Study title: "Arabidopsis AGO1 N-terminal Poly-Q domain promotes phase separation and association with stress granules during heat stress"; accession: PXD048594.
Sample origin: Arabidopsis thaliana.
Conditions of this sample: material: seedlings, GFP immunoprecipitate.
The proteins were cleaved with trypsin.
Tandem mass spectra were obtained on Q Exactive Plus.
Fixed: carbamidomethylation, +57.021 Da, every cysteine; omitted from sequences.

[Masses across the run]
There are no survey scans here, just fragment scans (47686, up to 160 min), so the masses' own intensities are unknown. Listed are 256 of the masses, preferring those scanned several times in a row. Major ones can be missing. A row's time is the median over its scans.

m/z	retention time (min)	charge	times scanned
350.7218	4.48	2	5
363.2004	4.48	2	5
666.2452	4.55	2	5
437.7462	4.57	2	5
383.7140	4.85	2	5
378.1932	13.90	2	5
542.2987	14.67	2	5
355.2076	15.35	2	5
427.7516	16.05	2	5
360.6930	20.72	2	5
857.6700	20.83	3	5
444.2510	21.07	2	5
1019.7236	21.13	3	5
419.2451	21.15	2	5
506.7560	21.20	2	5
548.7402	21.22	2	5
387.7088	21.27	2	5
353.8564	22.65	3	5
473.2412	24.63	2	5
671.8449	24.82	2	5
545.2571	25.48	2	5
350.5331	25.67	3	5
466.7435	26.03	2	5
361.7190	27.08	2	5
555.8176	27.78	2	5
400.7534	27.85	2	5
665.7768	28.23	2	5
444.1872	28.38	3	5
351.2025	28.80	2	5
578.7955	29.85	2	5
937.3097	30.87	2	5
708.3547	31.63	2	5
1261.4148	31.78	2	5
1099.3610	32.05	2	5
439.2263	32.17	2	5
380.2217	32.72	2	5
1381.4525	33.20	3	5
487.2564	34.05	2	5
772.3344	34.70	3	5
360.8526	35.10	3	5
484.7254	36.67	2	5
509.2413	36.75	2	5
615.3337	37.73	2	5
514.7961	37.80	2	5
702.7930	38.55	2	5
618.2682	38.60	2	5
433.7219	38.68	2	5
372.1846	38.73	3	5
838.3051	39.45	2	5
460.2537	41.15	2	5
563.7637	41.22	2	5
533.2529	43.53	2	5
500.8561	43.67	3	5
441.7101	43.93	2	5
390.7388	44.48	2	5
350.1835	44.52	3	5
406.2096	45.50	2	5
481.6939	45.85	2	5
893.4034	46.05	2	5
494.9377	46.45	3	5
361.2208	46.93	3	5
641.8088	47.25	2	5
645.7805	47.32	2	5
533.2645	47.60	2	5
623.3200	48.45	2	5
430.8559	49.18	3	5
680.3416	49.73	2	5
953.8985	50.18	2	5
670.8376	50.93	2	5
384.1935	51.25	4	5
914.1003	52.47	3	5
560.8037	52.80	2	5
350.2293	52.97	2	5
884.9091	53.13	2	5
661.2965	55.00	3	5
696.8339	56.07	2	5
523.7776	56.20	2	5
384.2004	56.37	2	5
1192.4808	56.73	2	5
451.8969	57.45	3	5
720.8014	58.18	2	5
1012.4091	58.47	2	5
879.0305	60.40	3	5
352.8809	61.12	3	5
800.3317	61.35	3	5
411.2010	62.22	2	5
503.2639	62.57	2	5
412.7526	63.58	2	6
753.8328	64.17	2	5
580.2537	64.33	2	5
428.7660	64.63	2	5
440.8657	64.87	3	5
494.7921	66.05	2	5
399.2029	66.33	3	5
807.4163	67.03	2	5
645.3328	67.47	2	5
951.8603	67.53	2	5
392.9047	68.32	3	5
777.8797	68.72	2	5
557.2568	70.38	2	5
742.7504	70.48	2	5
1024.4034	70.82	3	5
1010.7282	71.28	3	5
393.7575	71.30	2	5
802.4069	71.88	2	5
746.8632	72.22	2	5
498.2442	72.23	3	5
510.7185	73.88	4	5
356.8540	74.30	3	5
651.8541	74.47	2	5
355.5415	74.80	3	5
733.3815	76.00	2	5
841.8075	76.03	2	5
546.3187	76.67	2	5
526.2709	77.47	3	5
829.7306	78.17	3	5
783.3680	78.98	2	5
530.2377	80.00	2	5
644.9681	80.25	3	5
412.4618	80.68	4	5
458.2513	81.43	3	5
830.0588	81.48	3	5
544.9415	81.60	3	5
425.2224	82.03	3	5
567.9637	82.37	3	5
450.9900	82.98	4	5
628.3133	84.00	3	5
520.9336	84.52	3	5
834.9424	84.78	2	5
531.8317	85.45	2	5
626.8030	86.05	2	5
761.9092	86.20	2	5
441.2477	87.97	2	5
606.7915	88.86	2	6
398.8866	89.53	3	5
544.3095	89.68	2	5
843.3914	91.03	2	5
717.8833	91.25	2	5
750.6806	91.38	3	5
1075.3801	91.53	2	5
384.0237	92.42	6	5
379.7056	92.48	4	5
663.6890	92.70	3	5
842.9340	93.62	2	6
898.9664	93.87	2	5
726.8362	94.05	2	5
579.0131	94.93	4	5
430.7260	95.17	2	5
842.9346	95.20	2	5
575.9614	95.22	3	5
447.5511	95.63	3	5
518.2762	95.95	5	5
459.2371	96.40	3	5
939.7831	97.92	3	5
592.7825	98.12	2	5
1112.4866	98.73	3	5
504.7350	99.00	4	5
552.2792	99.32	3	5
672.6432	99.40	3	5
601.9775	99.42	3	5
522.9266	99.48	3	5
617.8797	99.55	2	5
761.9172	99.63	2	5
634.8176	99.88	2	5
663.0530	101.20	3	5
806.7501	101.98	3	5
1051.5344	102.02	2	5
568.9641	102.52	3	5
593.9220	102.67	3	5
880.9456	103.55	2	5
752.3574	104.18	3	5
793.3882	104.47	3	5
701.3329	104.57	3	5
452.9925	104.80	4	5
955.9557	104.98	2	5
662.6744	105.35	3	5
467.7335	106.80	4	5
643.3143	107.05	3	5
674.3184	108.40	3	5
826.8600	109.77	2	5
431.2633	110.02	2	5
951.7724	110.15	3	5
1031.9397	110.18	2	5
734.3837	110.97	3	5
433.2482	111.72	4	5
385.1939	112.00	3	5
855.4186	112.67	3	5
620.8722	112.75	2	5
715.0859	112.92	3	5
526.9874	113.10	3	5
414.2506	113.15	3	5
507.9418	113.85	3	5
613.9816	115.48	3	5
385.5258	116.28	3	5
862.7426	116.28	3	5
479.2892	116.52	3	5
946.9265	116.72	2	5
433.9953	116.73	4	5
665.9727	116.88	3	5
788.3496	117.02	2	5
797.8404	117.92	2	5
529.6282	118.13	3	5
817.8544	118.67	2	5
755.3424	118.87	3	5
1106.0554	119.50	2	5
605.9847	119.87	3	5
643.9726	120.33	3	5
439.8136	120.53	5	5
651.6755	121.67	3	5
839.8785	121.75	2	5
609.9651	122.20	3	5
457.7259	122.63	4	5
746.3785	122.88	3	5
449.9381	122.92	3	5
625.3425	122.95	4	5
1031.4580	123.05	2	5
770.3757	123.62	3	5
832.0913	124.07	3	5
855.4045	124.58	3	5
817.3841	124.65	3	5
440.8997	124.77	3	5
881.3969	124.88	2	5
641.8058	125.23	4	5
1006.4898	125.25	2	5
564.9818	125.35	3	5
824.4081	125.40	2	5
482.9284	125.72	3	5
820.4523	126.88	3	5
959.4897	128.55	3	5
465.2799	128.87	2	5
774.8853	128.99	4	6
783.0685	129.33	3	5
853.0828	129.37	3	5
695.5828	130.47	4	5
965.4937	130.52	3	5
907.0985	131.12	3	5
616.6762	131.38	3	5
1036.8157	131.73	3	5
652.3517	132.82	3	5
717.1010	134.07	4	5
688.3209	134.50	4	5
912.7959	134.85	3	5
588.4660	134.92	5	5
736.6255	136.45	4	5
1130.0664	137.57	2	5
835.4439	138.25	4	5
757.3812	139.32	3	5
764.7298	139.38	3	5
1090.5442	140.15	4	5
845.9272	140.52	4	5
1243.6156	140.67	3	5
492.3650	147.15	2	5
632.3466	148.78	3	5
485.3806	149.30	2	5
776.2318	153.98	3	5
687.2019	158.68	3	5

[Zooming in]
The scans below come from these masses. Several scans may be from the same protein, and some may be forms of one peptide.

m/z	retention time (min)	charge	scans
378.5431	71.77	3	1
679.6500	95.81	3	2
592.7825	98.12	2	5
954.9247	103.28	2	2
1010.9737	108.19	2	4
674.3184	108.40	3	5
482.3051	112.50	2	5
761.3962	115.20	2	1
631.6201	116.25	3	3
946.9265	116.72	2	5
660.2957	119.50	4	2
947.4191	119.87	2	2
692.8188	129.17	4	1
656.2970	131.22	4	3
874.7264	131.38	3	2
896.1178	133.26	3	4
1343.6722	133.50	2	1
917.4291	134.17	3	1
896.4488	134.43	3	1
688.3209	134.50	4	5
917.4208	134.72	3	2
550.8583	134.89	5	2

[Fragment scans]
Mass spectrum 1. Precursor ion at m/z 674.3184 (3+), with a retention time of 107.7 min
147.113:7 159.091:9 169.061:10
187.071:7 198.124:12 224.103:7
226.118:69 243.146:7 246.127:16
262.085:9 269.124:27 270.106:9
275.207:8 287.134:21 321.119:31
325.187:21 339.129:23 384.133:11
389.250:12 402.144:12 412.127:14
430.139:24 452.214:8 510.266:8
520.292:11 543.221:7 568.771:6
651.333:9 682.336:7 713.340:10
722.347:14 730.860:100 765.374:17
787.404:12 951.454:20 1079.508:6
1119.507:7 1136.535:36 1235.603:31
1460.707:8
Shortlist:
#1 EGTCLPQVGQWNMMNKK | 99%
Interpreted peaks:
m/z 147.113: y1
m/z 275.207: y2
m/z 389.250: y3
m/z 520.292: y4
m/z 651.333: y5
m/z 765.374: y6
m/z 951.454: y7
m/z 1079.508: y8
m/z 1136.535: y9
m/z 568.771: y9²⁺
m/z 1235.603: y10
m/z 682.336: y11²⁺
m/z 1460.707: y12
m/z 730.860: y12²⁺
m/z 787.404: y13²⁺
m/z 187.071: b2
m/z 1119.507: y9-NH3
m/z 722.347: y12-NH3²⁺
m/z 169.061: b2-H2O
m/z 270.106: b3-H2O
m/z 430.139: b4-H2O
m/z 543.221: b5-H2O
m/z 198.124: internal-PQ-CO
m/z 226.118: internal-PQ
m/z 243.146: internal-NK
m/z 262.085: internal-TC
m/z 325.187: internal-PQV
m/z 510.266: internal-PQVGQ
m/z 159.091: imm W

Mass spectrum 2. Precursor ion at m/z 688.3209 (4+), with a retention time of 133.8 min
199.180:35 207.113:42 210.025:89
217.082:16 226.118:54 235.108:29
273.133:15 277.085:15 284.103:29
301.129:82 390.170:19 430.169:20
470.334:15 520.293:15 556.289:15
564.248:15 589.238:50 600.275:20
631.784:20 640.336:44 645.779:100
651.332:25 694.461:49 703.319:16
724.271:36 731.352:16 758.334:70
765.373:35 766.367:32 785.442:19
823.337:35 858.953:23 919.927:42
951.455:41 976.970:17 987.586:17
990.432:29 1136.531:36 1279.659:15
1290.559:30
Compared with scan 1, the neutral mass is about 729.32 Da heavier. Shared peaks include that scan's y4, y5, y6, y7 and y9.
Shortlist:
#1 YHESGREGTCLPQVGQWNMMNKK | 90%
Interpreted peaks:
m/z 520.293: y4
m/z 651.332: y5
m/z 765.373: y6
m/z 951.455: y7
m/z 1136.531: y9
m/z 301.129: b2
m/z 430.169: b3
m/z 589.238: b10²⁺
m/z 1290.559: b11
m/z 645.779: b11²⁺
m/z 758.334: b13²⁺
m/z 273.133: a2

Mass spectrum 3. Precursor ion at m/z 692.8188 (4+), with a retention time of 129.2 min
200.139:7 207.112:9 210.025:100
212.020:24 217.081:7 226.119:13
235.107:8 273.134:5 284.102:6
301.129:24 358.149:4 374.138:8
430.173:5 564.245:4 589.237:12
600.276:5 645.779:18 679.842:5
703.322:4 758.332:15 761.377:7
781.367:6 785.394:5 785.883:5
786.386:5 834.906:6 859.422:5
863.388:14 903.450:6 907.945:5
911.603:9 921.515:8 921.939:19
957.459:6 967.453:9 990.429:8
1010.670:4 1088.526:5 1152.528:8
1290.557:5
Shortlist:
#1 YHESGREGTCLPQVGQWNMM(+15.99)NKK via the M+2 peak | 50%
#2 YHESGREGTCLPQVGQWNM(+15.99)MNKK via the M+2 peak | 40%
Positional isomers that this scan does not fully resolve.
Interpreted peaks under the best match:
m/z 781.367: y6
m/z 967.453: y7
m/z 1152.528: y9
m/z 301.129: b2
m/z 430.173: b3
m/z 589.237: b10²⁺
m/z 1290.557: b11
m/z 645.779: b11²⁺
m/z 758.332: b13²⁺
m/z 903.450: y7-CH4SO
m/z 1088.526: y9-CH4SO
m/z 273.134: a2

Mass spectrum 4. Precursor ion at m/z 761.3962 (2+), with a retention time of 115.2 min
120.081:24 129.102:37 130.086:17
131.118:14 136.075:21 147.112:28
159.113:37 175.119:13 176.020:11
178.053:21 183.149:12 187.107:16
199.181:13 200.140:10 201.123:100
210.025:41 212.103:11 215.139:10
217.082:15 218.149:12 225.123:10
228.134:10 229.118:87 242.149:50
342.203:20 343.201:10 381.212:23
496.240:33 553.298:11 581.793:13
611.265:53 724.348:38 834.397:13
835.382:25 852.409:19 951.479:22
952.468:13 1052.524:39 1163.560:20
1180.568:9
Shortlist:
#1 DILQTVQLN(+0.98)DYAK | 99%
Interpreted peaks:
m/z 147.112: y1
m/z 218.149: y2
m/z 381.212: y3
m/z 496.240: y4
m/z 611.265: y5
m/z 724.348: y6
m/z 852.409: y7
m/z 951.479: y8
m/z 1052.524: y9
m/z 229.118: b2
m/z 342.203: b3
m/z 129.102: y1-H2O
m/z 130.086: y1-NH3
m/z 200.140: y2-H2O
m/z 834.397: y7-H2O
m/z 835.382: y7-NH3
m/z 1163.560: y10-NH3
m/z 581.793: y10-H2O²⁺
m/z 553.298: b5-H2O
m/z 201.123: a2
m/z 228.134: internal-VQ
m/z 242.149: internal-LQ
m/z 136.075: imm Y

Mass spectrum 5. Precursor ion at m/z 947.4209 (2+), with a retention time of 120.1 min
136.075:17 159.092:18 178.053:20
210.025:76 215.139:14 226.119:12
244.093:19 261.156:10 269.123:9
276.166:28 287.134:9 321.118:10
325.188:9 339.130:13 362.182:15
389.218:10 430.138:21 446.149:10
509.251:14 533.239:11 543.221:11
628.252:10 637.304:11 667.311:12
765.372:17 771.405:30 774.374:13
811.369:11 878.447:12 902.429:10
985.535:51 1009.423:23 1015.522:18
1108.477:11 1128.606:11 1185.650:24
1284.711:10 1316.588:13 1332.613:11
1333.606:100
Relative to scan 1, this peptide measures about 127.11 Da lighter. Moved by the same mass, divided by the ion's charge: scan 1's y9 to 1009.423 (y8 here), y12 to 1333.606 (y11 here), y12²⁺ to 667.311 (y11²⁺ here).
Shortlist:
#1 EGTCLPQVGQWN(+0.98)MMNK | 70%
#2 EGTCLPQVGQ(+0.98)WNMMNK | 10%
#3 another sequence or form | 20%
Positional isomers that this scan does not fully resolve.
Interpreted peaks under the best match:
m/z 261.156: y2
m/z 1009.423: y8
m/z 1333.606: y11
m/z 667.311: y11²⁺
m/z 1316.588: y11-NH3
m/z 430.138: b4-H2O
m/z 543.221: b5-H2O
m/z 325.188: internal-PQV
m/z 159.092: imm W

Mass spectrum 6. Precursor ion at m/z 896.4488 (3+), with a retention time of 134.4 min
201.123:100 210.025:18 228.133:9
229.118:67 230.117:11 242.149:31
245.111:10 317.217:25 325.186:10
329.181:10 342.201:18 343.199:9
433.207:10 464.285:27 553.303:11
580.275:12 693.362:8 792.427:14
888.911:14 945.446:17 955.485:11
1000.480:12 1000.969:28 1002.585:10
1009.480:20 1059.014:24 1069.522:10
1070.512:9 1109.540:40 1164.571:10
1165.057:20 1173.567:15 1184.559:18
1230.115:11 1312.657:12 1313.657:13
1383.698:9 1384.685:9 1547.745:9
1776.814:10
Relative to scan 4, the neutral mass is about 1165.55 Da heavier. The peaks in common include that scan's b2 and b3. Moved by the same mass: scan 4's y1 to 1312.657 (y11 here), y2 to 1383.698 (y12 here), y5 to 1776.814 (y15 here).
Shortlist:
#1 DILQTVQLN(+0.98)DYAKDNYAQEFGIK | 80%
#2 another sequence or form | 20%
Interpreted peaks:
m/z 317.217: y3
m/z 464.285: y4
m/z 792.427: y7
m/z 955.485: y8
m/z 1069.522: y9
m/z 1184.559: y10
m/z 1312.657: y11
m/z 1383.698: y12
m/z 1776.814: y15
m/z 888.911: y15²⁺
m/z 945.446: y16²⁺
m/z 1009.480: y17²⁺
m/z 1059.014: y18²⁺
m/z 1109.540: y19²⁺
m/z 1173.567: y20²⁺
m/z 1230.115: y21²⁺
m/z 229.118: b2
m/z 342.201: b3
m/z 1000.480: y17-H2O²⁺
m/z 1000.969: y17-NH3²⁺
m/z 1164.571: y20-H2O²⁺
m/z 1165.057: y20-NH3²⁺
m/z 553.303: b5-H2O
m/z 201.123: a2
m/z 228.133: internal-VQ
m/z 242.149: internal-LQ
m/z 325.186: internal-LQT-H2O
m/z 329.181: internal-QTV
m/z 343.199: internal-LQT
m/z 1313.657: y11 isotope

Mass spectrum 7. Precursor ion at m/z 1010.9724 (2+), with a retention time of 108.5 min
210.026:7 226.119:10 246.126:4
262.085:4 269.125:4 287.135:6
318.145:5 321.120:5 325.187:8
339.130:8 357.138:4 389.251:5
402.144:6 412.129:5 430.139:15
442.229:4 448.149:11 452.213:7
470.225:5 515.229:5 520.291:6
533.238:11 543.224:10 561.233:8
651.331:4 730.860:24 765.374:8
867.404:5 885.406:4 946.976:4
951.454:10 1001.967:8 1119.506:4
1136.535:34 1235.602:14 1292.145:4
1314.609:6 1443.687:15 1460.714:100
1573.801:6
The same neutral mass as scan 1, at another charge. Shared peaks include that scan's y4, y5, y6, y7, y9, y10, y12 and y12²⁺.
Shortlist:
#1 EGTCLPQVGQWNMMNKK | 99%
Interpreted peaks:
m/z 389.251: y3
m/z 520.291: y4
m/z 651.331: y5
m/z 765.374: y6
m/z 951.454: y7
m/z 1136.535: y9
m/z 1235.602: y10
m/z 1460.714: y12
m/z 730.860: y12²⁺
m/z 1573.801: y13
m/z 448.149: b4
m/z 561.233: b5
m/z 885.406: b8
m/z 1119.506: y9-NH3
m/z 1443.687: y12-NH3
m/z 430.139: b4-H2O
m/z 543.224: b5-H2O
m/z 533.238: a5
m/z 1001.967: precursor-H2O²⁺
m/z 226.119: internal-PQ
m/z 262.085: internal-TC
m/z 325.187: internal-PQV

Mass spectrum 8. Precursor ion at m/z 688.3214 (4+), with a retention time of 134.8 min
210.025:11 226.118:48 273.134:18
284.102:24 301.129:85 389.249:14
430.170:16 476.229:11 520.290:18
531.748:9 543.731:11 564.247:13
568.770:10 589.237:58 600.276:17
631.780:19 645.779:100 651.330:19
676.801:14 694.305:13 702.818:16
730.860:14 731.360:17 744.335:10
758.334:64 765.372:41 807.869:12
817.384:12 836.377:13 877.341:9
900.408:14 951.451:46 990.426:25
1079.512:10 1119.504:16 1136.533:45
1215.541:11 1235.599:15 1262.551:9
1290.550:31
The same precursor as scan 2. Shared peaks include that scan's b11, b11²⁺, b13²⁺, y4, y5, y6, y7 and y9.
Shortlist:
#1 YHESGREGTCLPQVGQWNMMNKK | 99%
Interpreted peaks:
m/z 389.249: y3
m/z 520.290: y4
m/z 651.330: y5
m/z 765.372: y6
m/z 951.451: y7
m/z 476.229: y7²⁺
m/z 1079.512: y8
m/z 1136.533: y9
m/z 568.770: y9²⁺
m/z 1235.599: y10
m/z 730.860: y12²⁺
m/z 817.384: y21³⁺
m/z 301.129: b2
m/z 430.170: b3
m/z 589.237: b10²⁺
m/z 1290.550: b11
m/z 645.779: b11²⁺
m/z 694.305: b12²⁺
m/z 758.334: b13²⁺
m/z 807.869: b14²⁺
m/z 836.377: b15²⁺
m/z 900.408: b16²⁺
m/z 744.335: b19³⁺
m/z 531.748: y8-NH3²⁺
m/z 1119.504: y9-NH3
m/z 273.134: a2
m/z 1262.551: a11
m/z 226.118: internal-PQ
m/z 731.360: y12²⁺ isotope

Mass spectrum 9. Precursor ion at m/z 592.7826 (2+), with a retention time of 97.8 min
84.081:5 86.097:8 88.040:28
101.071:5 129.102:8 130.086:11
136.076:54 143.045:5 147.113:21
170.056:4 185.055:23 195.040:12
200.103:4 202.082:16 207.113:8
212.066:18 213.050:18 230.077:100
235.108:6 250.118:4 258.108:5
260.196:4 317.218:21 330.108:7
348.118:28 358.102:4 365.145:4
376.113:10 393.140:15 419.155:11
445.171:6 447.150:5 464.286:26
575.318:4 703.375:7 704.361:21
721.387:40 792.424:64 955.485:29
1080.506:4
Shortlist:
#1 DNYAQEFGIK | 99%
Interpreted peaks:
m/z 147.113: y1
m/z 260.196: y2
m/z 317.218: y3
m/z 464.286: y4
m/z 721.387: y6
m/z 792.424: y7
m/z 955.485: y8
m/z 230.077: b2
m/z 393.140: b3
m/z 129.102: y1-H2O
m/z 130.086: y1-NH3
m/z 575.318: y5-H2O
m/z 703.375: y6-H2O
m/z 704.361: y6-NH3
m/z 212.066: b2-H2O
m/z 213.050: b2-NH3
m/z 376.113: b3-NH3
m/z 447.150: b4-NH3
m/z 88.040: a1
m/z 202.082: a2
m/z 365.145: a3
m/z 200.103: internal-AQ
m/z 207.113: internal-YA-CO
m/z 235.108: internal-YA
m/z 258.108: internal-QE
m/z 84.081: imm K-NH3
m/z 86.097: imm L/I
m/z 101.071: imm Q
m/z 136.076: imm Y

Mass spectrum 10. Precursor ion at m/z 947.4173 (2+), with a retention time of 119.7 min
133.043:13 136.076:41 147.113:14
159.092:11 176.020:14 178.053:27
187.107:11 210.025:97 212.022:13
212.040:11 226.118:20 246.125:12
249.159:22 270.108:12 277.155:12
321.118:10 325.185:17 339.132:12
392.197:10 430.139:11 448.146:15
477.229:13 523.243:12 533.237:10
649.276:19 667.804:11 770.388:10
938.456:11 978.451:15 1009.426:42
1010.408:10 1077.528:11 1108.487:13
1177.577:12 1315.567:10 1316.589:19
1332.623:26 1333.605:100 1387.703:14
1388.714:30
Compared with scan 7, this peptide measures about 127.11 Da lighter. Shared peaks include that scan's b4. Shifted by that mass: that scan's y9 to 1009.426 (y8 here), y10 to 1108.487 (y9 here), y12 to 1333.605 (y11 here).
Shortlist:
#1 EGTCLPQVGQWN(+0.98)MMNK | 80%
#2 EGTCLPQVGQ(+0.98)WNMMNK | 5%
#3 another sequence or form | 15%
Positional isomers that this scan does not fully resolve.
Interpreted peaks under the best match:
m/z 147.113: y1
m/z 392.197: y3
m/z 523.243: y4
m/z 1009.426: y8
m/z 1108.487: y9
m/z 1333.605: y11
m/z 448.146: b4
m/z 1316.589: y11-NH3
m/z 270.108: b3-H2O
m/z 430.139: b4-H2O
m/z 325.185: internal-PQV
m/z 133.043: imm C(cam)
m/z 159.092: imm W

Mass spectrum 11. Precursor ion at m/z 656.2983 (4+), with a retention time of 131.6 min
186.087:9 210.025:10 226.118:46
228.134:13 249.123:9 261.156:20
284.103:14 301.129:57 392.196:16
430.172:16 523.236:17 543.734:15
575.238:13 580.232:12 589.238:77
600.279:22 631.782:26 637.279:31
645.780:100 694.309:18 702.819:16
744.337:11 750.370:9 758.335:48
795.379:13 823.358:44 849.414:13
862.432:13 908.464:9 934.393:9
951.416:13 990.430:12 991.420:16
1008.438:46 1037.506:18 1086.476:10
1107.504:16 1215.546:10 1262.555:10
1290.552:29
Against scan 2, this peptide measures about 128.09 Da lighter. Shared peaks include scan 2's b2, b3, b10²⁺, b11, b11²⁺ and b13²⁺. Shifted by that mass: that scan's y4 to 392.196 (y3 here), y5 to 523.236 (y4 here), y6 to 637.279 (y5 here), y7 to 823.358 (y6 here), y9 to 1008.438 (y8 here).
Shortlist:
#1 YHESGREGTCLPQVGQWNMMNK | 99%
Interpreted peaks:
m/z 261.156: y2
m/z 392.196: y3
m/z 523.236: y4
m/z 637.279: y5
m/z 823.358: y6
m/z 951.416: y7
m/z 1008.438: y8
m/z 1107.504: y9
m/z 301.129: b2
m/z 430.172: b3
m/z 589.238: b10²⁺
m/z 1290.552: b11
m/z 645.780: b11²⁺
m/z 694.309: b12²⁺
m/z 758.335: b13²⁺
m/z 934.393: y7-NH3
m/z 991.420: y8-NH3
m/z 580.232: b10-H2O²⁺
m/z 1262.555: a11
m/z 186.087: internal-GQ
m/z 226.118: internal-PQ
m/z 228.134: internal-QV

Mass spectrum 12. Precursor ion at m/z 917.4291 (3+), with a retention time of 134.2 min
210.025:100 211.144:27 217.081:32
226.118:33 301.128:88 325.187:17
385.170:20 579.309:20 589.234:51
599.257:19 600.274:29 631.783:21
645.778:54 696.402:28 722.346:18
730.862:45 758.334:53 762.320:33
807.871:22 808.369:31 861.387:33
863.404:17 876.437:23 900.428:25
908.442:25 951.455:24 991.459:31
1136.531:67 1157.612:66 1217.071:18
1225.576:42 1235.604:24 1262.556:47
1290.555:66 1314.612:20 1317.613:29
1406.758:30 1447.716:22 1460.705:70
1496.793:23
Same neutral mass as scan 8, in a different charge state. Shared peaks include that scan's b11, b11²⁺, b13²⁺, b14²⁺, y7, y9, y10 and y12²⁺.
Shortlist:
#1 YHESGREGTCLPQVGQWNMMNKK | 90%
Interpreted peaks:
m/z 951.455: y7
m/z 1136.531: y9
m/z 1235.604: y10
m/z 1460.705: y12
m/z 730.862: y12²⁺
m/z 1225.576: y21²⁺
m/z 301.128: b2
m/z 589.234: b10²⁺
m/z 1290.555: b11
m/z 645.778: b11²⁺
m/z 758.334: b13²⁺
m/z 807.871: b14²⁺
m/z 722.346: y12-NH3²⁺
m/z 1217.071: y21-NH3²⁺
m/z 1262.556: a11
m/z 211.144: internal-LP
m/z 217.081: internal-ES
m/z 226.118: internal-PQ
m/z 325.187: internal-PQV
m/z 808.369: b14²⁺ isotope

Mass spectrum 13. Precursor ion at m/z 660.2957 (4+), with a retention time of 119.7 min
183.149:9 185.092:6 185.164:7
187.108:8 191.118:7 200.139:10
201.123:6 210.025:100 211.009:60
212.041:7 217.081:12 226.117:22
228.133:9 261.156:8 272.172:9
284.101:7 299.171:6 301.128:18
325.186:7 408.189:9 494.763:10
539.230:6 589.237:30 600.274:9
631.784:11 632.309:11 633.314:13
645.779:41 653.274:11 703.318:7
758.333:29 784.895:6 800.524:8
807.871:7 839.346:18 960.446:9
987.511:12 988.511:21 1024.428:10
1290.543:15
Relative to scan 11, this peptide measures about 15.99 Da heavier. Recurring here: scan 11's b2, b10²⁺, b11, b11²⁺, b13²⁺ and y2. Moved by the same mass: that scan's y3 to 408.189, y4 to 539.230, y5 to 653.274, y6 to 839.346, y8 to 1024.428.
Shortlist:
#1 YHESGREGTCLPQVGQWNMM(+15.99)NK | 75%
#2 YHESGREGTCLPQVGQWNM(+15.99)MNK | 10%
Positional isomers that this scan does not fully resolve.
Interpreted peaks under the best match:
m/z 261.156: y2
m/z 408.189: y3
m/z 539.230: y4
m/z 653.274: y5
m/z 839.346: y6
m/z 1024.428: y8
m/z 301.128: b2
m/z 589.237: b10²⁺
m/z 1290.543: b11
m/z 645.779: b11²⁺
m/z 758.333: b13²⁺
m/z 807.871: b14²⁺
m/z 325.186: internal-PQV

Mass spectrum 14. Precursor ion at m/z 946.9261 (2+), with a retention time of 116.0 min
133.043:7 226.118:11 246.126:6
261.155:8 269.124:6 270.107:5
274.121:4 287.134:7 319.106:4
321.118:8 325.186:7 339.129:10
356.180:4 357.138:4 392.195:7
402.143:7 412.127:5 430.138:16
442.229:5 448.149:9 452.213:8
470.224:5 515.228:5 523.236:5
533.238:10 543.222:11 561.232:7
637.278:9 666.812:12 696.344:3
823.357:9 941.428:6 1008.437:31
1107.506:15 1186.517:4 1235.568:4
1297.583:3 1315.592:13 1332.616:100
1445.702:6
Against scan 7, the neutral mass is about 128.09 Da lighter. Shared peaks include that scan's b4 and b5. Shifted by that mass: that scan's y3 to 261.155 (y2 here), y4 to 392.195 (y3 here), y5 to 523.236 (y4 here), y6 to 637.278 (y5 here), y7 to 823.357 (y6 here).
Shortlist:
#1 EGTCLPQVGQWNMMNK | 99%
Interpreted peaks:
m/z 261.155: y2
m/z 392.195: y3
m/z 523.236: y4
m/z 637.278: y5
m/z 823.357: y6
m/z 1008.437: y8
m/z 1107.506: y9
m/z 1235.568: y10
m/z 1332.616: y11
m/z 666.812: y11²⁺
m/z 1445.702: y12
m/z 448.149: b4
m/z 561.232: b5
m/z 1315.592: y11-NH3
m/z 270.107: b3-H2O
m/z 430.138: b4-H2O
m/z 543.222: b5-H2O
m/z 533.238: a5
m/z 226.118: internal-PQ
m/z 246.126: internal-CL-CO
m/z 274.121: internal-CL
m/z 319.106: internal-GTC
m/z 325.186: internal-PQV
m/z 696.344: internal-PQVGQW
m/z 133.043: imm C(cam)

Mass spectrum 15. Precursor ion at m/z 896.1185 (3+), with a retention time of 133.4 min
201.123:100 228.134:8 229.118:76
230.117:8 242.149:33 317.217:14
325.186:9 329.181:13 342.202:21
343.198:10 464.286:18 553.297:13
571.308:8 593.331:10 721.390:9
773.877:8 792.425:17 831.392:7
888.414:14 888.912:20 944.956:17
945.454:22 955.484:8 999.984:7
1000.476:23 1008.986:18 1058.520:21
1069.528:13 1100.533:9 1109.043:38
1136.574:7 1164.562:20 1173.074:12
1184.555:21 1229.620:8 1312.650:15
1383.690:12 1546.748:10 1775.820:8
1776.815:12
Compared with scan 9, this peptide measures about 1501.78 Da heavier. The peaks in common include scan 9's y3, y4, y6, y7 and y8.
Shortlist:
#1 DILQTVQLNDYAKDNYAQEFGIK | 99%
Interpreted peaks:
m/z 317.217: y3
m/z 464.286: y4
m/z 593.331: y5
m/z 721.390: y6
m/z 792.425: y7
m/z 955.484: y8
m/z 1069.528: y9
m/z 1184.555: y10
m/z 1312.650: y11
m/z 1383.690: y12
m/z 1546.748: y13
m/z 773.877: y13²⁺
m/z 831.392: y14²⁺
m/z 1775.820: y15
m/z 888.414: y15²⁺
m/z 944.956: y16²⁺
m/z 1008.986: y17²⁺
m/z 1058.520: y18²⁺
m/z 1109.043: y19²⁺
m/z 1173.074: y20²⁺
m/z 1229.620: y21²⁺
m/z 229.118: b2
m/z 342.202: b3
m/z 571.308: b5
m/z 999.984: y17-H2O²⁺
m/z 1000.476: y17-NH3²⁺
m/z 1100.533: y19-NH3²⁺
m/z 1164.562: y20-NH3²⁺
m/z 553.297: b5-H2O
m/z 201.123: a2
m/z 228.134: internal-VQ
m/z 242.149: internal-LQ
m/z 325.186: internal-LQT-H2O
m/z 329.181: internal-QTV
m/z 343.198: internal-LQT
m/z 888.912: y15²⁺ isotope
m/z 945.454: y16²⁺ isotope
m/z 1776.815: y15 isotope

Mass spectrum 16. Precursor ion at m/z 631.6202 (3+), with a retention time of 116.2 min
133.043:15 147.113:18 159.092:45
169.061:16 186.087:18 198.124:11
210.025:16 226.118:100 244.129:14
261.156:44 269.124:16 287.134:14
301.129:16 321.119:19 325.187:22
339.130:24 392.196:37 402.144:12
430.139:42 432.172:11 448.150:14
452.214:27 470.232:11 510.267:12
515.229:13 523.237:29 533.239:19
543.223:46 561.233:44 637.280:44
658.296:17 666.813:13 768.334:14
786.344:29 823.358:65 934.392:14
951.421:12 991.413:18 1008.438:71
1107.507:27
The same neutral mass as scan 14, in a different charge state and at about the same time. The peaks in common include that scan's y2, y3, y4, y5, y6, y8, y9 and y11²⁺.
Shortlist:
#1 EGTCLPQVGQWNMMNK | 99%
Interpreted peaks:
m/z 147.113: y1
m/z 261.156: y2
m/z 392.196: y3
m/z 523.237: y4
m/z 637.280: y5
m/z 823.358: y6
m/z 951.421: y7
m/z 1008.438: y8
m/z 1107.507: y9
m/z 666.813: y11²⁺
m/z 448.150: b4
m/z 561.233: b5
m/z 786.344: b7
m/z 244.129: y2-NH3
m/z 934.392: y7-NH3
m/z 991.413: y8-NH3
m/z 169.061: b2-H2O
m/z 430.139: b4-H2O
m/z 543.223: b5-H2O
m/z 768.334: b7-H2O
m/z 533.239: a5
m/z 186.087: internal-GQ
m/z 198.124: internal-PQ-CO
m/z 226.118: internal-PQ
m/z 301.129: internal-WN
m/z 325.187: internal-PQV
m/z 432.172: internal-WNM
m/z 510.267: internal-PQVGQ
m/z 133.043: imm C(cam)
m/z 159.092: imm W

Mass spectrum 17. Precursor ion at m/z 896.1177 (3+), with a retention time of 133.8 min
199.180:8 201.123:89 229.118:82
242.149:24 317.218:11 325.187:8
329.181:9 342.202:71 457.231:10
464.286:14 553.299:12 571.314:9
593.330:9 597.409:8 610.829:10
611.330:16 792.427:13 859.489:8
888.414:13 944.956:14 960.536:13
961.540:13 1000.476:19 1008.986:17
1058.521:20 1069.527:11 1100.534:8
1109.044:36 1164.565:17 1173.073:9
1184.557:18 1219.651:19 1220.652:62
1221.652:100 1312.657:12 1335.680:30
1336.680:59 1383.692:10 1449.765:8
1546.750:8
Same precursor as scan 15 and at about the same time. The peaks in common include that scan's y12, y13, y15²⁺, y16²⁺, y17²⁺, y18²⁺, y19²⁺ and y20²⁺.
Shortlist:
#1 DILQTVQLNDYAKDNYAQEFGIK | 99%
Interpreted peaks:
m/z 317.218: y3
m/z 464.286: y4
m/z 593.330: y5
m/z 792.427: y7
m/z 1069.527: y9
m/z 1184.557: y10
m/z 1312.657: y11
m/z 1383.692: y12
m/z 1546.750: y13
m/z 888.414: y15²⁺
m/z 944.956: y16²⁺
m/z 1008.986: y17²⁺
m/z 1058.521: y18²⁺
m/z 1109.044: y19²⁺
m/z 1173.073: y20²⁺
m/z 229.118: b2
m/z 342.202: b3
m/z 571.314: b5
m/z 1000.476: y17-NH3²⁺
m/z 1100.534: y19-NH3²⁺
m/z 1164.565: y20-NH3²⁺
m/z 553.299: b5-H2O
m/z 201.123: a2
m/z 242.149: internal-LQ
m/z 329.181: internal-QTV

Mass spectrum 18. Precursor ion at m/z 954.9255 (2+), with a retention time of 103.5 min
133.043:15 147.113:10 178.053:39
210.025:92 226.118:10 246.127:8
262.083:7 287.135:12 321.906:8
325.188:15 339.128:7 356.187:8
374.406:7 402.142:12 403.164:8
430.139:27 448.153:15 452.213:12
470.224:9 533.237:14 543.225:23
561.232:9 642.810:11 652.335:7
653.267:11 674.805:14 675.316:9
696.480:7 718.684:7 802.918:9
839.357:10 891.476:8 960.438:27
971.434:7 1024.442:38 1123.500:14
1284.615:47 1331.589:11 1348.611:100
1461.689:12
Relative to scan 16, the neutral mass is about 16.00 Da heavier. Shared peaks include that scan's b4, b5 and y1. Shifted by that mass, divided by the ion's charge: scan 16's y5 to 653.267, y6 to 839.357, y8 to 1024.442, y9 to 1123.500, y11²⁺ to 674.805.
Shortlist:
#1 EGTCLPQVGQWNM(+15.99)MNK | 50%
#2 EGTCLPQVGQWNMM(+15.99)NK | 35%
Positional isomers that this scan does not fully resolve.
Interpreted peaks under the best match:
m/z 147.113: y1
m/z 653.267: y5
m/z 839.357: y6
m/z 1024.442: y8
m/z 1123.500: y9
m/z 1348.611: y11
m/z 674.805: y11²⁺
m/z 1461.689: y12
m/z 448.153: b4
m/z 561.232: b5
m/z 960.438: y8-CH4SO
m/z 1284.615: y11-CH4SO
m/z 1331.589: y11-NH3
m/z 642.810: y11-CH4SO²⁺
m/z 430.139: b4-H2O
m/z 543.225: b5-H2O
m/z 533.237: a5
m/z 226.118: internal-PQ
m/z 262.083: internal-TC
m/z 325.188: internal-PQV
m/z 133.043: imm C(cam)

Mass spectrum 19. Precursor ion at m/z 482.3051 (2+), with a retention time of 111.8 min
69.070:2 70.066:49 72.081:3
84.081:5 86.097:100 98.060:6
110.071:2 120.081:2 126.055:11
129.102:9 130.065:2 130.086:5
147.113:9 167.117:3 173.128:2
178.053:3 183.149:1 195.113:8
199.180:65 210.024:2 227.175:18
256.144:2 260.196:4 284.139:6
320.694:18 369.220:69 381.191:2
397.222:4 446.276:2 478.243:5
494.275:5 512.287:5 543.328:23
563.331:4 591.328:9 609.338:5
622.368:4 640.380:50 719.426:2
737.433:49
Shortlist:
#1 ILPPPWLK | 99%
Interpreted peaks:
m/z 147.113: y1
m/z 260.196: y2
m/z 446.276: y3
m/z 543.328: y4
m/z 640.380: y5
m/z 320.694: y5²⁺
m/z 737.433: y6
m/z 369.220: y6²⁺
m/z 227.175: b2
m/z 129.102: y1-H2O
m/z 130.086: y1-NH3
m/z 199.180: a2
m/z 167.117: internal-PP-CO
m/z 195.113: internal-PP
m/z 256.144: internal-PW-CO
m/z 284.139: internal-PW
m/z 381.191: internal-PPW
m/z 397.222: internal-PWL
m/z 478.243: internal-PPPW
m/z 494.275: internal-PPWL
m/z 591.328: internal-PPPWL
m/z 70.066: imm P
m/z 84.081: imm K-NH3
m/z 86.097: imm L/I

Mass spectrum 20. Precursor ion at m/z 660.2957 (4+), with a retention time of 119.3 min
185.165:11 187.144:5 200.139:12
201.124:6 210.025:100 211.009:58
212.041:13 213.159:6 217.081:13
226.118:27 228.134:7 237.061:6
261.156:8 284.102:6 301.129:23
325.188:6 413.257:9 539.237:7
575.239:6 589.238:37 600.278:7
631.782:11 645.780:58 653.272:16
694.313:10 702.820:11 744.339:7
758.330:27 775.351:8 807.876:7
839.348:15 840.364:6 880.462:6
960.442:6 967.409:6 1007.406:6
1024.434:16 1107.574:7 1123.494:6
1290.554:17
Compared with scan 11, the neutral mass is about 15.99 Da heavier. The peaks in common include scan 11's b2, b10²⁺, b11, b11²⁺, b12²⁺, b13²⁺ and y2. Moved by the same mass: scan 11's y4 to 539.237, y5 to 653.272, y6 to 839.348, y7 to 967.409, y8 to 1024.434.
Shortlist:
#1 YHESGREGTCLPQVGQWNMM(+15.99)NK | 55%
#2 YHESGREGTCLPQVGQWNM(+15.99)MNK | 45%
Positional isomers that this scan does not fully resolve.
Interpreted peaks under the best match:
m/z 261.156: y2
m/z 539.237: y4
m/z 653.272: y5
m/z 839.348: y6
m/z 967.409: y7
m/z 1024.434: y8
m/z 1123.494: y9
m/z 301.129: b2
m/z 589.238: b10²⁺
m/z 1290.554: b11
m/z 645.780: b11²⁺
m/z 694.313: b12²⁺
m/z 758.330: b13²⁺
m/z 807.876: b14²⁺
m/z 744.339: b19³⁺
m/z 775.351: y6-CH4SO
m/z 1007.406: y8-NH3
m/z 200.139: internal-QV-CO
m/z 217.081: internal-ES
m/z 226.118: internal-PQ
m/z 228.134: internal-QV
m/z 325.188: internal-PQV

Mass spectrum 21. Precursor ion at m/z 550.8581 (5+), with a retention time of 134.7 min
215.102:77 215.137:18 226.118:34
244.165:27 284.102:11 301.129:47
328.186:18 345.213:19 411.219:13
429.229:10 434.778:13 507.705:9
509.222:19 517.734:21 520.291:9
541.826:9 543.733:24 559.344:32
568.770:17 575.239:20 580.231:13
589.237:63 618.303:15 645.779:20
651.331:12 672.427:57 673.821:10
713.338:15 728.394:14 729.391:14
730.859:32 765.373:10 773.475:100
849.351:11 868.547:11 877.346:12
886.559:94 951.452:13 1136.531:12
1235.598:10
Same neutral mass as scan 2, at another charge. The peaks in common include scan 2's b2, b10²⁺, b11²⁺, y4, y5, y6, y7 and y9.
Shortlist:
#1 YHESGREGTCLPQVGQWNMMNKK | 90%
Interpreted peaks:
m/z 520.291: y4
m/z 651.331: y5
m/z 765.373: y6
m/z 951.452: y7
m/z 1136.531: y9
m/z 568.770: y9²⁺
m/z 1235.598: y10
m/z 618.303: y10²⁺
m/z 730.859: y12²⁺
m/z 301.129: b2
m/z 509.222: b9²⁺
m/z 589.237: b10²⁺
m/z 645.779: b11²⁺
m/z 673.821: y11-NH3²⁺
m/z 580.231: b10-H2O²⁺
Probable second peptide in the scan: DVLTITLTPK (2+, m/z 550.83): b2 215.102, y2 244.165, b3 328.186, y3 345.213, y5 559.344, y6 672.427, y7 773.475, y8 886.559

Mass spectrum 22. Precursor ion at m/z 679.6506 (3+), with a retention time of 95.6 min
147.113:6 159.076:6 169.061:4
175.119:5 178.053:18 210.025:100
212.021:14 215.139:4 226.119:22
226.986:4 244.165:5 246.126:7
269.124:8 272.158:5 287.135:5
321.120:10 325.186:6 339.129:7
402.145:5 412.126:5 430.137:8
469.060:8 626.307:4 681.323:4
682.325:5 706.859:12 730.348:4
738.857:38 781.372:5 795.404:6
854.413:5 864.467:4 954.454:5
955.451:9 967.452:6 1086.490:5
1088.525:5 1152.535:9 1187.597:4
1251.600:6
Relative to scan 1, this peptide measures about 16.00 Da heavier. Shared peaks include that scan's y1. Moved by the same mass, divided by the ion's charge: scan 1's y6 to 781.372, y7 to 967.452, y9 to 1152.535, y10 to 1251.600, y12²⁺ to 738.857.
Shortlist:
#1 EGTCLPQVGQWNMM(+15.99)NKK | 50%
#2 EGTCLPQVGQWNM(+15.99)MNKK | 45%
Positional isomers that this scan does not fully resolve.
Interpreted peaks under the best match:
m/z 147.113: y1
m/z 781.372: y6
m/z 967.452: y7
m/z 1152.535: y9
m/z 1251.600: y10
m/z 626.307: y10²⁺
m/z 738.857: y12²⁺
m/z 795.404: y13²⁺
m/z 954.454: y16²⁺
m/z 1187.597: y10-CH4SO
m/z 706.859: y12-CH4SO²⁺
m/z 730.348: y12-NH3²⁺
m/z 169.061: b2-H2O
m/z 430.137: b4-H2O
m/z 159.076: a2
m/z 325.186: internal-PQV

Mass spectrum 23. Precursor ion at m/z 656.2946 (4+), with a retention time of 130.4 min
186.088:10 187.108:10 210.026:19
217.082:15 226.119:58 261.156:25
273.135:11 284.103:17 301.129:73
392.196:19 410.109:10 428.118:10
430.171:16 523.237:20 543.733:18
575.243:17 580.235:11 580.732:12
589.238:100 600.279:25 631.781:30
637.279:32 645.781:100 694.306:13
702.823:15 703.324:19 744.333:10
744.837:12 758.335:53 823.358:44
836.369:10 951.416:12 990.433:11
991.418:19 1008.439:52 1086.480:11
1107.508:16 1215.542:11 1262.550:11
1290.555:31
The same precursor as scan 11. The peaks in common include scan 11's y2, y3, y4, y5, y6, y7, y8 and y9.
Shortlist:
#1 YHESGREGTCLPQVGQWNMMNK | 99%
Interpreted peaks:
m/z 261.156: y2
m/z 392.196: y3
m/z 523.237: y4
m/z 637.279: y5
m/z 823.358: y6
m/z 951.416: y7
m/z 1008.439: y8
m/z 1107.508: y9
m/z 301.129: b2
m/z 430.171: b3
m/z 589.238: b10²⁺
m/z 1290.555: b11
m/z 645.781: b11²⁺
m/z 694.306: b12²⁺
m/z 758.335: b13²⁺
m/z 744.333: b19³⁺
m/z 991.418: y8-NH3
m/z 580.235: b10-H2O²⁺
m/z 273.135: a2
m/z 1262.550: a11
m/z 186.088: internal-GQ
m/z 217.082: internal-ES
m/z 226.119: internal-PQ
m/z 580.732: b10-H2O²⁺ isotope

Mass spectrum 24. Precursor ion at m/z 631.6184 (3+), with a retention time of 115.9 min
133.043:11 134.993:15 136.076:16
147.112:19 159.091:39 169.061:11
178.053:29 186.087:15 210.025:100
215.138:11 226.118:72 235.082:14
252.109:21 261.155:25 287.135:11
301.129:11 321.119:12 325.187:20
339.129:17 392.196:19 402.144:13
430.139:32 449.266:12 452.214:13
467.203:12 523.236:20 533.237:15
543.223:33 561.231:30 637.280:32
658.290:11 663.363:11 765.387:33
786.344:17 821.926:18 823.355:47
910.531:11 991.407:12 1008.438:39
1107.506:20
The same neutral mass as scan 14, in a different charge state and at about the same time. Recurring here: that scan's b5, y2, y3, y4, y5, y6, y8 and y9.
Shortlist:
#1 EGTCLPQVGQWNMMNK | 99%
Interpreted peaks:
m/z 147.112: y1
m/z 261.155: y2
m/z 392.196: y3
m/z 523.236: y4
m/z 637.280: y5
m/z 823.355: y6
m/z 1008.438: y8
m/z 1107.506: y9
m/z 561.231: b5
m/z 658.290: b6
m/z 786.344: b7
m/z 991.407: y8-NH3
m/z 169.061: b2-H2O
m/z 430.139: b4-H2O
m/z 543.223: b5-H2O
m/z 533.237: a5
m/z 186.087: internal-GQ
m/z 226.118: internal-PQ
m/z 301.129: internal-WN
m/z 325.187: internal-PQV
m/z 133.043: imm C(cam)
m/z 159.091: imm W

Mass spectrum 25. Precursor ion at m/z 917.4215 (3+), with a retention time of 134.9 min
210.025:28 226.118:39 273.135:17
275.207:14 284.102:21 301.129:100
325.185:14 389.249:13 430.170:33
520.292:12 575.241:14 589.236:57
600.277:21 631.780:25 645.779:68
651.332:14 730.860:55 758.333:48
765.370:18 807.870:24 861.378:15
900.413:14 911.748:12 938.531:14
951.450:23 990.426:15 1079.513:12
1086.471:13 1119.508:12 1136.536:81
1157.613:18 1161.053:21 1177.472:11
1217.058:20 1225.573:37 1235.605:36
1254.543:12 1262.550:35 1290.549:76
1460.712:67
Same neutral mass as scan 21, at another charge and at about the same time. The peaks in common include scan 21's b11²⁺, y4, y5, y6, y7, y9, y10 and y12²⁺.
Shortlist:
#1 YHESGREGTCLPQVGQWNMMNKK | 99%
Interpreted peaks:
m/z 275.207: y2
m/z 389.249: y3
m/z 520.292: y4
m/z 651.332: y5
m/z 765.370: y6
m/z 951.450: y7
m/z 1079.513: y8
m/z 1136.536: y9
m/z 1235.605: y10
m/z 1460.712: y12
m/z 730.860: y12²⁺
m/z 1161.053: y20²⁺
m/z 1225.573: y21²⁺
m/z 301.129: b2
m/z 430.170: b3
m/z 1177.472: b10
m/z 589.236: b10²⁺
m/z 1290.549: b11
m/z 645.779: b11²⁺
m/z 758.333: b13²⁺
m/z 807.870: b14²⁺
m/z 900.413: b16²⁺
m/z 1119.508: y9-NH3
m/z 1217.058: y21-NH3²⁺
m/z 273.135: a2
m/z 1262.550: a11
m/z 911.748: precursor-NH3³⁺
m/z 226.118: internal-PQ
m/z 325.185: internal-PQV

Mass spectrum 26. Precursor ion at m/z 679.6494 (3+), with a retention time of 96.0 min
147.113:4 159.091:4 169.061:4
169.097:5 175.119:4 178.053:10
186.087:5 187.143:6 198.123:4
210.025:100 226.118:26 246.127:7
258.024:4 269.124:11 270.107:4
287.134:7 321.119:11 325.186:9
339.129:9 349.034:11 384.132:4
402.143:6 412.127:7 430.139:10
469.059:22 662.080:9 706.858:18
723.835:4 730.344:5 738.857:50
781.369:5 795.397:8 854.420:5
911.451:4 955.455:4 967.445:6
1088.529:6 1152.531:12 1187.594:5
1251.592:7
Shortlist:
#1 EGTCLPQVGQWNMM(+15.99)NKK | 50%
#2 EGTCLPQVGQWNM(+15.99)MNKK | 40%
Positional isomers that this scan does not fully resolve.
Interpreted peaks under the best match:
m/z 147.113: y1
m/z 781.369: y6
m/z 967.445: y7
m/z 1152.531: y9
m/z 1251.592: y10
m/z 738.857: y12²⁺
m/z 795.397: y13²⁺
m/z 1088.529: y9-CH4SO
m/z 1187.594: y10-CH4SO
m/z 706.858: y12-CH4SO²⁺
m/z 730.344: y12-NH3²⁺
m/z 169.061: b2-H2O
m/z 270.107: b3-H2O
m/z 430.139: b4-H2O
m/z 325.186: internal-PQV
m/z 159.091: imm W

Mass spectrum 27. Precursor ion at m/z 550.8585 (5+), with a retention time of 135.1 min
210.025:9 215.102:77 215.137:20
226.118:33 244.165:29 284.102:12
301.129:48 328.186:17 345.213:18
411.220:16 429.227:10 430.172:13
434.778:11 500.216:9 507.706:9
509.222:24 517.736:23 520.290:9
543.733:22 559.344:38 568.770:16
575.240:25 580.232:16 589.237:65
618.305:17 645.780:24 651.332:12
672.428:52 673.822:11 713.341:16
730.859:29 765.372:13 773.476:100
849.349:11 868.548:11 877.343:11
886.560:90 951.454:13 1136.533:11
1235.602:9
Same neutral mass as scan 8, in a different charge state and at about the same time. Shared peaks include that scan's y4, y5, y6, y7, y9, y9²⁺, y10 and y12²⁺.
Shortlist:
#1 YHESGREGTCLPQVGQWNMMNKK | 99%
Interpreted peaks:
m/z 520.290: y4
m/z 651.332: y5
m/z 765.372: y6
m/z 951.454: y7
m/z 1136.533: y9
m/z 568.770: y9²⁺
m/z 1235.602: y10
m/z 618.305: y10²⁺
m/z 730.859: y12²⁺
m/z 301.129: b2
m/z 430.172: b3
m/z 509.222: b9²⁺
m/z 589.237: b10²⁺
m/z 645.780: b11²⁺
m/z 673.822: y11-NH3²⁺
m/z 500.216: b9-H2O²⁺
m/z 580.232: b10-H2O²⁺

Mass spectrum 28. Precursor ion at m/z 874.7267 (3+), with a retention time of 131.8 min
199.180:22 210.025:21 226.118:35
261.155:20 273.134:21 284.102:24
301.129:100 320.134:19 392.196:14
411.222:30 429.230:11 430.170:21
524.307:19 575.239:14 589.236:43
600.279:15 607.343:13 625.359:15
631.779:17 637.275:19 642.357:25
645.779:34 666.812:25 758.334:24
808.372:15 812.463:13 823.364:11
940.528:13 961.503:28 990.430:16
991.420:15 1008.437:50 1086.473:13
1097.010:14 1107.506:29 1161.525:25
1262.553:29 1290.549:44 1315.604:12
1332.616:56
The same neutral mass as scan 11, at another charge and at about the same time. The peaks in common include scan 11's b11²⁺, b13²⁺, y2, y3, y5, y6, y8 and y9.
Shortlist:
#1 YHESGREGTCLPQVGQWNMMNK | 90%
Interpreted peaks:
m/z 261.155: y2
m/z 392.196: y3
m/z 637.275: y5
m/z 823.364: y6
m/z 1008.437: y8
m/z 1107.506: y9
m/z 1332.616: y11
m/z 666.812: y11²⁺
m/z 1097.010: y19²⁺
m/z 1161.525: y20²⁺
m/z 301.129: b2
m/z 430.170: b3
m/z 589.236: b10²⁺
m/z 1290.549: b11
m/z 645.779: b11²⁺
m/z 758.334: b13²⁺
m/z 991.420: y8-NH3
m/z 273.134: a2
m/z 1262.553: a11
m/z 226.118: internal-PQ

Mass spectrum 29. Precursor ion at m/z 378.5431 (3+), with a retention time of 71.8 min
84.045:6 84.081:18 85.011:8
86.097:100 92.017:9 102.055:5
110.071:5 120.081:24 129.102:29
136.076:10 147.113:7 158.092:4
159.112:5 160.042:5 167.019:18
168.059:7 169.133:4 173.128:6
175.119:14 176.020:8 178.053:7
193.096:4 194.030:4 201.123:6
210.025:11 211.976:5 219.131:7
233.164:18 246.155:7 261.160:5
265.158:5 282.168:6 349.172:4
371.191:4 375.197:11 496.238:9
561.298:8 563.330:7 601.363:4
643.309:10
Shortlist:
#1 ISTSLASVEAR | 99%
Interpreted peaks:
m/z 175.119: y1
m/z 246.155: y2
m/z 375.197: y3
m/z 561.298: y5
m/z 201.123: b2
m/z 158.092: y1-NH3
m/z 371.191: b4-H2O
m/z 173.128: a2
m/z 84.045: imm E-H2O
m/z 86.097: imm L/I
m/z 102.055: imm E

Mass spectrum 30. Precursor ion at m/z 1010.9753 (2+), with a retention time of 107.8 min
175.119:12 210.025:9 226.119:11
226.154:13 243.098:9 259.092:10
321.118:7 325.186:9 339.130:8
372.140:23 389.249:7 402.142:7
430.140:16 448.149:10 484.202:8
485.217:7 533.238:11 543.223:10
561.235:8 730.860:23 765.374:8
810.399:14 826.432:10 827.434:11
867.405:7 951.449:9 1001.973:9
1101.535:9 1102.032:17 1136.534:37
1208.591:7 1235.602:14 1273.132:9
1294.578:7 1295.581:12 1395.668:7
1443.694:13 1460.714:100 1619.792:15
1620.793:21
Same neutral mass as scan 1, at another charge and at about the same time. Recurring here: that scan's y3, y6, y7, y9, y10, y12 and y12²⁺.
Shortlist:
#1 EGTCLPQVGQWNMMNKK | 99%
Interpreted peaks:
m/z 389.249: y3
m/z 765.374: y6
m/z 951.449: y7
m/z 1136.534: y9
m/z 1235.602: y10
m/z 1460.714: y12
m/z 730.860: y12²⁺
m/z 448.149: b4
m/z 561.235: b5
m/z 1443.694: y12-NH3
m/z 430.140: b4-H2O
m/z 543.223: b5-H2O
m/z 533.238: a5
m/z 1001.973: precursor-H2O²⁺
m/z 226.119: internal-PQ
m/z 325.186: internal-PQV

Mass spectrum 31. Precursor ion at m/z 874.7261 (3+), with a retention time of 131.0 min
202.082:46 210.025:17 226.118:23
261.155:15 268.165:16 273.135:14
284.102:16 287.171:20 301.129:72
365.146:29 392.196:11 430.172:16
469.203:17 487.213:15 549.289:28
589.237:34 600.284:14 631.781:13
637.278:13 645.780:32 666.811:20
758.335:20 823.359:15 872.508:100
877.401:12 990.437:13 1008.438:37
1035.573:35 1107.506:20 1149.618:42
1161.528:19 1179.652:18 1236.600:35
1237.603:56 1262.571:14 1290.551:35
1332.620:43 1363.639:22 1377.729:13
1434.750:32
Same precursor as scan 28. Shared peaks include that scan's y3, y5, y6, y8, y9, y11, y11²⁺ and y20²⁺.
Shortlist:
#1 YHESGREGTCLPQVGQWNMMNK | 90%
Interpreted peaks:
m/z 261.155: y2
m/z 392.196: y3
m/z 637.278: y5
m/z 823.359: y6
m/z 1008.438: y8
m/z 1107.506: y9
m/z 1332.620: y11
m/z 666.811: y11²⁺
m/z 1161.528: y20²⁺
m/z 301.129: b2
m/z 430.172: b3
m/z 589.237: b10²⁺
m/z 1290.551: b11
m/z 645.780: b11²⁺
m/z 758.335: b13²⁺
m/z 273.135: a2
Probable second peptide in the scan: SGGLGDLNYPLISDVTK (2+, m/z 874.96): b3 202.082, b6 487.213, y5 549.289, y8 872.508, b9 877.401, y9 1035.573, y10 1149.618, y12 1377.729, y13 1434.750

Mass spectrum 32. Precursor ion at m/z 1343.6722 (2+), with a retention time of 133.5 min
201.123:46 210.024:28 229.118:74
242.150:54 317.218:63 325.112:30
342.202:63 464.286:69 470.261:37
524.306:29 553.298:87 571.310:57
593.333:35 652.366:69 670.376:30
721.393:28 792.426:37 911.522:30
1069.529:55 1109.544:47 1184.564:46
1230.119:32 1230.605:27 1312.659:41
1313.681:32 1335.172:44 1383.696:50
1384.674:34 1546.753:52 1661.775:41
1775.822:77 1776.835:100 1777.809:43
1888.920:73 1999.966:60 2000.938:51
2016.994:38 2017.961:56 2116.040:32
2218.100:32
Same neutral mass as scan 17, at another charge and at about the same time. The peaks in common include that scan's y4, y5, y7, y9, y10, y11, y12 and y13.
Shortlist:
#1 DILQTVQLNDYAKDNYAQEFGIK | 99%
Interpreted peaks:
m/z 317.218: y3
m/z 464.286: y4
m/z 593.333: y5
m/z 721.393: y6
m/z 792.426: y7
m/z 1069.529: y9
m/z 1184.564: y10
m/z 1312.659: y11
m/z 1383.696: y12
m/z 1546.753: y13
m/z 1661.775: y14
m/z 1775.822: y15
m/z 1888.920: y16
m/z 2016.994: y17
m/z 2116.040: y18
m/z 229.118: b2
m/z 342.202: b3
m/z 470.261: b4
m/z 571.310: b5
m/z 670.376: b6
m/z 911.522: b8
m/z 1999.966: y17-NH3
m/z 553.298: b5-H2O
m/z 652.366: b6-H2O
m/z 201.123: a2
m/z 1335.172: precursor-NH3²⁺
m/z 242.150: internal-LQ
m/z 1776.835: y15 isotope

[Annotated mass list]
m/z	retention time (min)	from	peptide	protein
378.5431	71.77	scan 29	ISTSLASVEAR	AGO1
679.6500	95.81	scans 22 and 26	EGTCLPQVGQWNMM(+15.99)NKK (site uncertain)	AGO1
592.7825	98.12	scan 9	DNYAQEFGIK	AGO1
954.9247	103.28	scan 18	EGTCLPQVGQWNM(+15.99)MNK (site uncertain)	AGO1
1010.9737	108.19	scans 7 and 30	EGTCLPQVGQWNMMNKK	AGO1
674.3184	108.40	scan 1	EGTCLPQVGQWNMMNKK	AGO1
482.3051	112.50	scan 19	ILPPPWLK	AGO1
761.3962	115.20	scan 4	DILQTVQLN(+0.98)DYAK	AGO1
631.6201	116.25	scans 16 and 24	EGTCLPQVGQWNMMNK	AGO1
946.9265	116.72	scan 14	EGTCLPQVGQWNMMNK	AGO1
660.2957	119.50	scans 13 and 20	YHESGREGTCLPQVGQWNMM(+15.99)NK (site uncertain)	AGO1
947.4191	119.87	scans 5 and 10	EGTCLPQVGQWN(+0.98)MMNK (site uncertain)	AGO1
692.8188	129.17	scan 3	YHESGREGTCLPQVGQWNMM(+15.99)NKK via the M+2 peak (site uncertain)	AGO1
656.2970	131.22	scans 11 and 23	YHESGREGTCLPQVGQWNMMNK	AGO1
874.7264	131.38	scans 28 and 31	YHESGREGTCLPQVGQWNMMNK	AGO1
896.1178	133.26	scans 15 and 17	DILQTVQLNDYAKDNYAQEFGIK	AGO1
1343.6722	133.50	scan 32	DILQTVQLNDYAKDNYAQEFGIK	AGO1
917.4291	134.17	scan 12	YHESGREGTCLPQVGQWNMMNKK	AGO1
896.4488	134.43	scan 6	DILQTVQLN(+0.98)DYAKDNYAQEFGIK (uncertain)	AGO1, if the peptide is right
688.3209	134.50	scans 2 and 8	YHESGREGTCLPQVGQWNMMNKK	AGO1
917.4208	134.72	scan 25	YHESGREGTCLPQVGQWNMMNKK	AGO1
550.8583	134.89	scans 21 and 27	YHESGREGTCLPQVGQWNMMNKK	AGO1

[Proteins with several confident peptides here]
- Scans 1, 2, 3, 4, 7, 8, 9, 10, 11, 12, 13, 14, 15, 16, 17, 18, 19, 20, 21, 22, 23, 24, 25, 26, 27, 28, 29, 30, 31 and 32: 9 peptides of Protein argonaute 1 (AGO1, O04379). These scans cover residues 531-595 of its 1048 residues. Scans 5 and 6 may belong here too.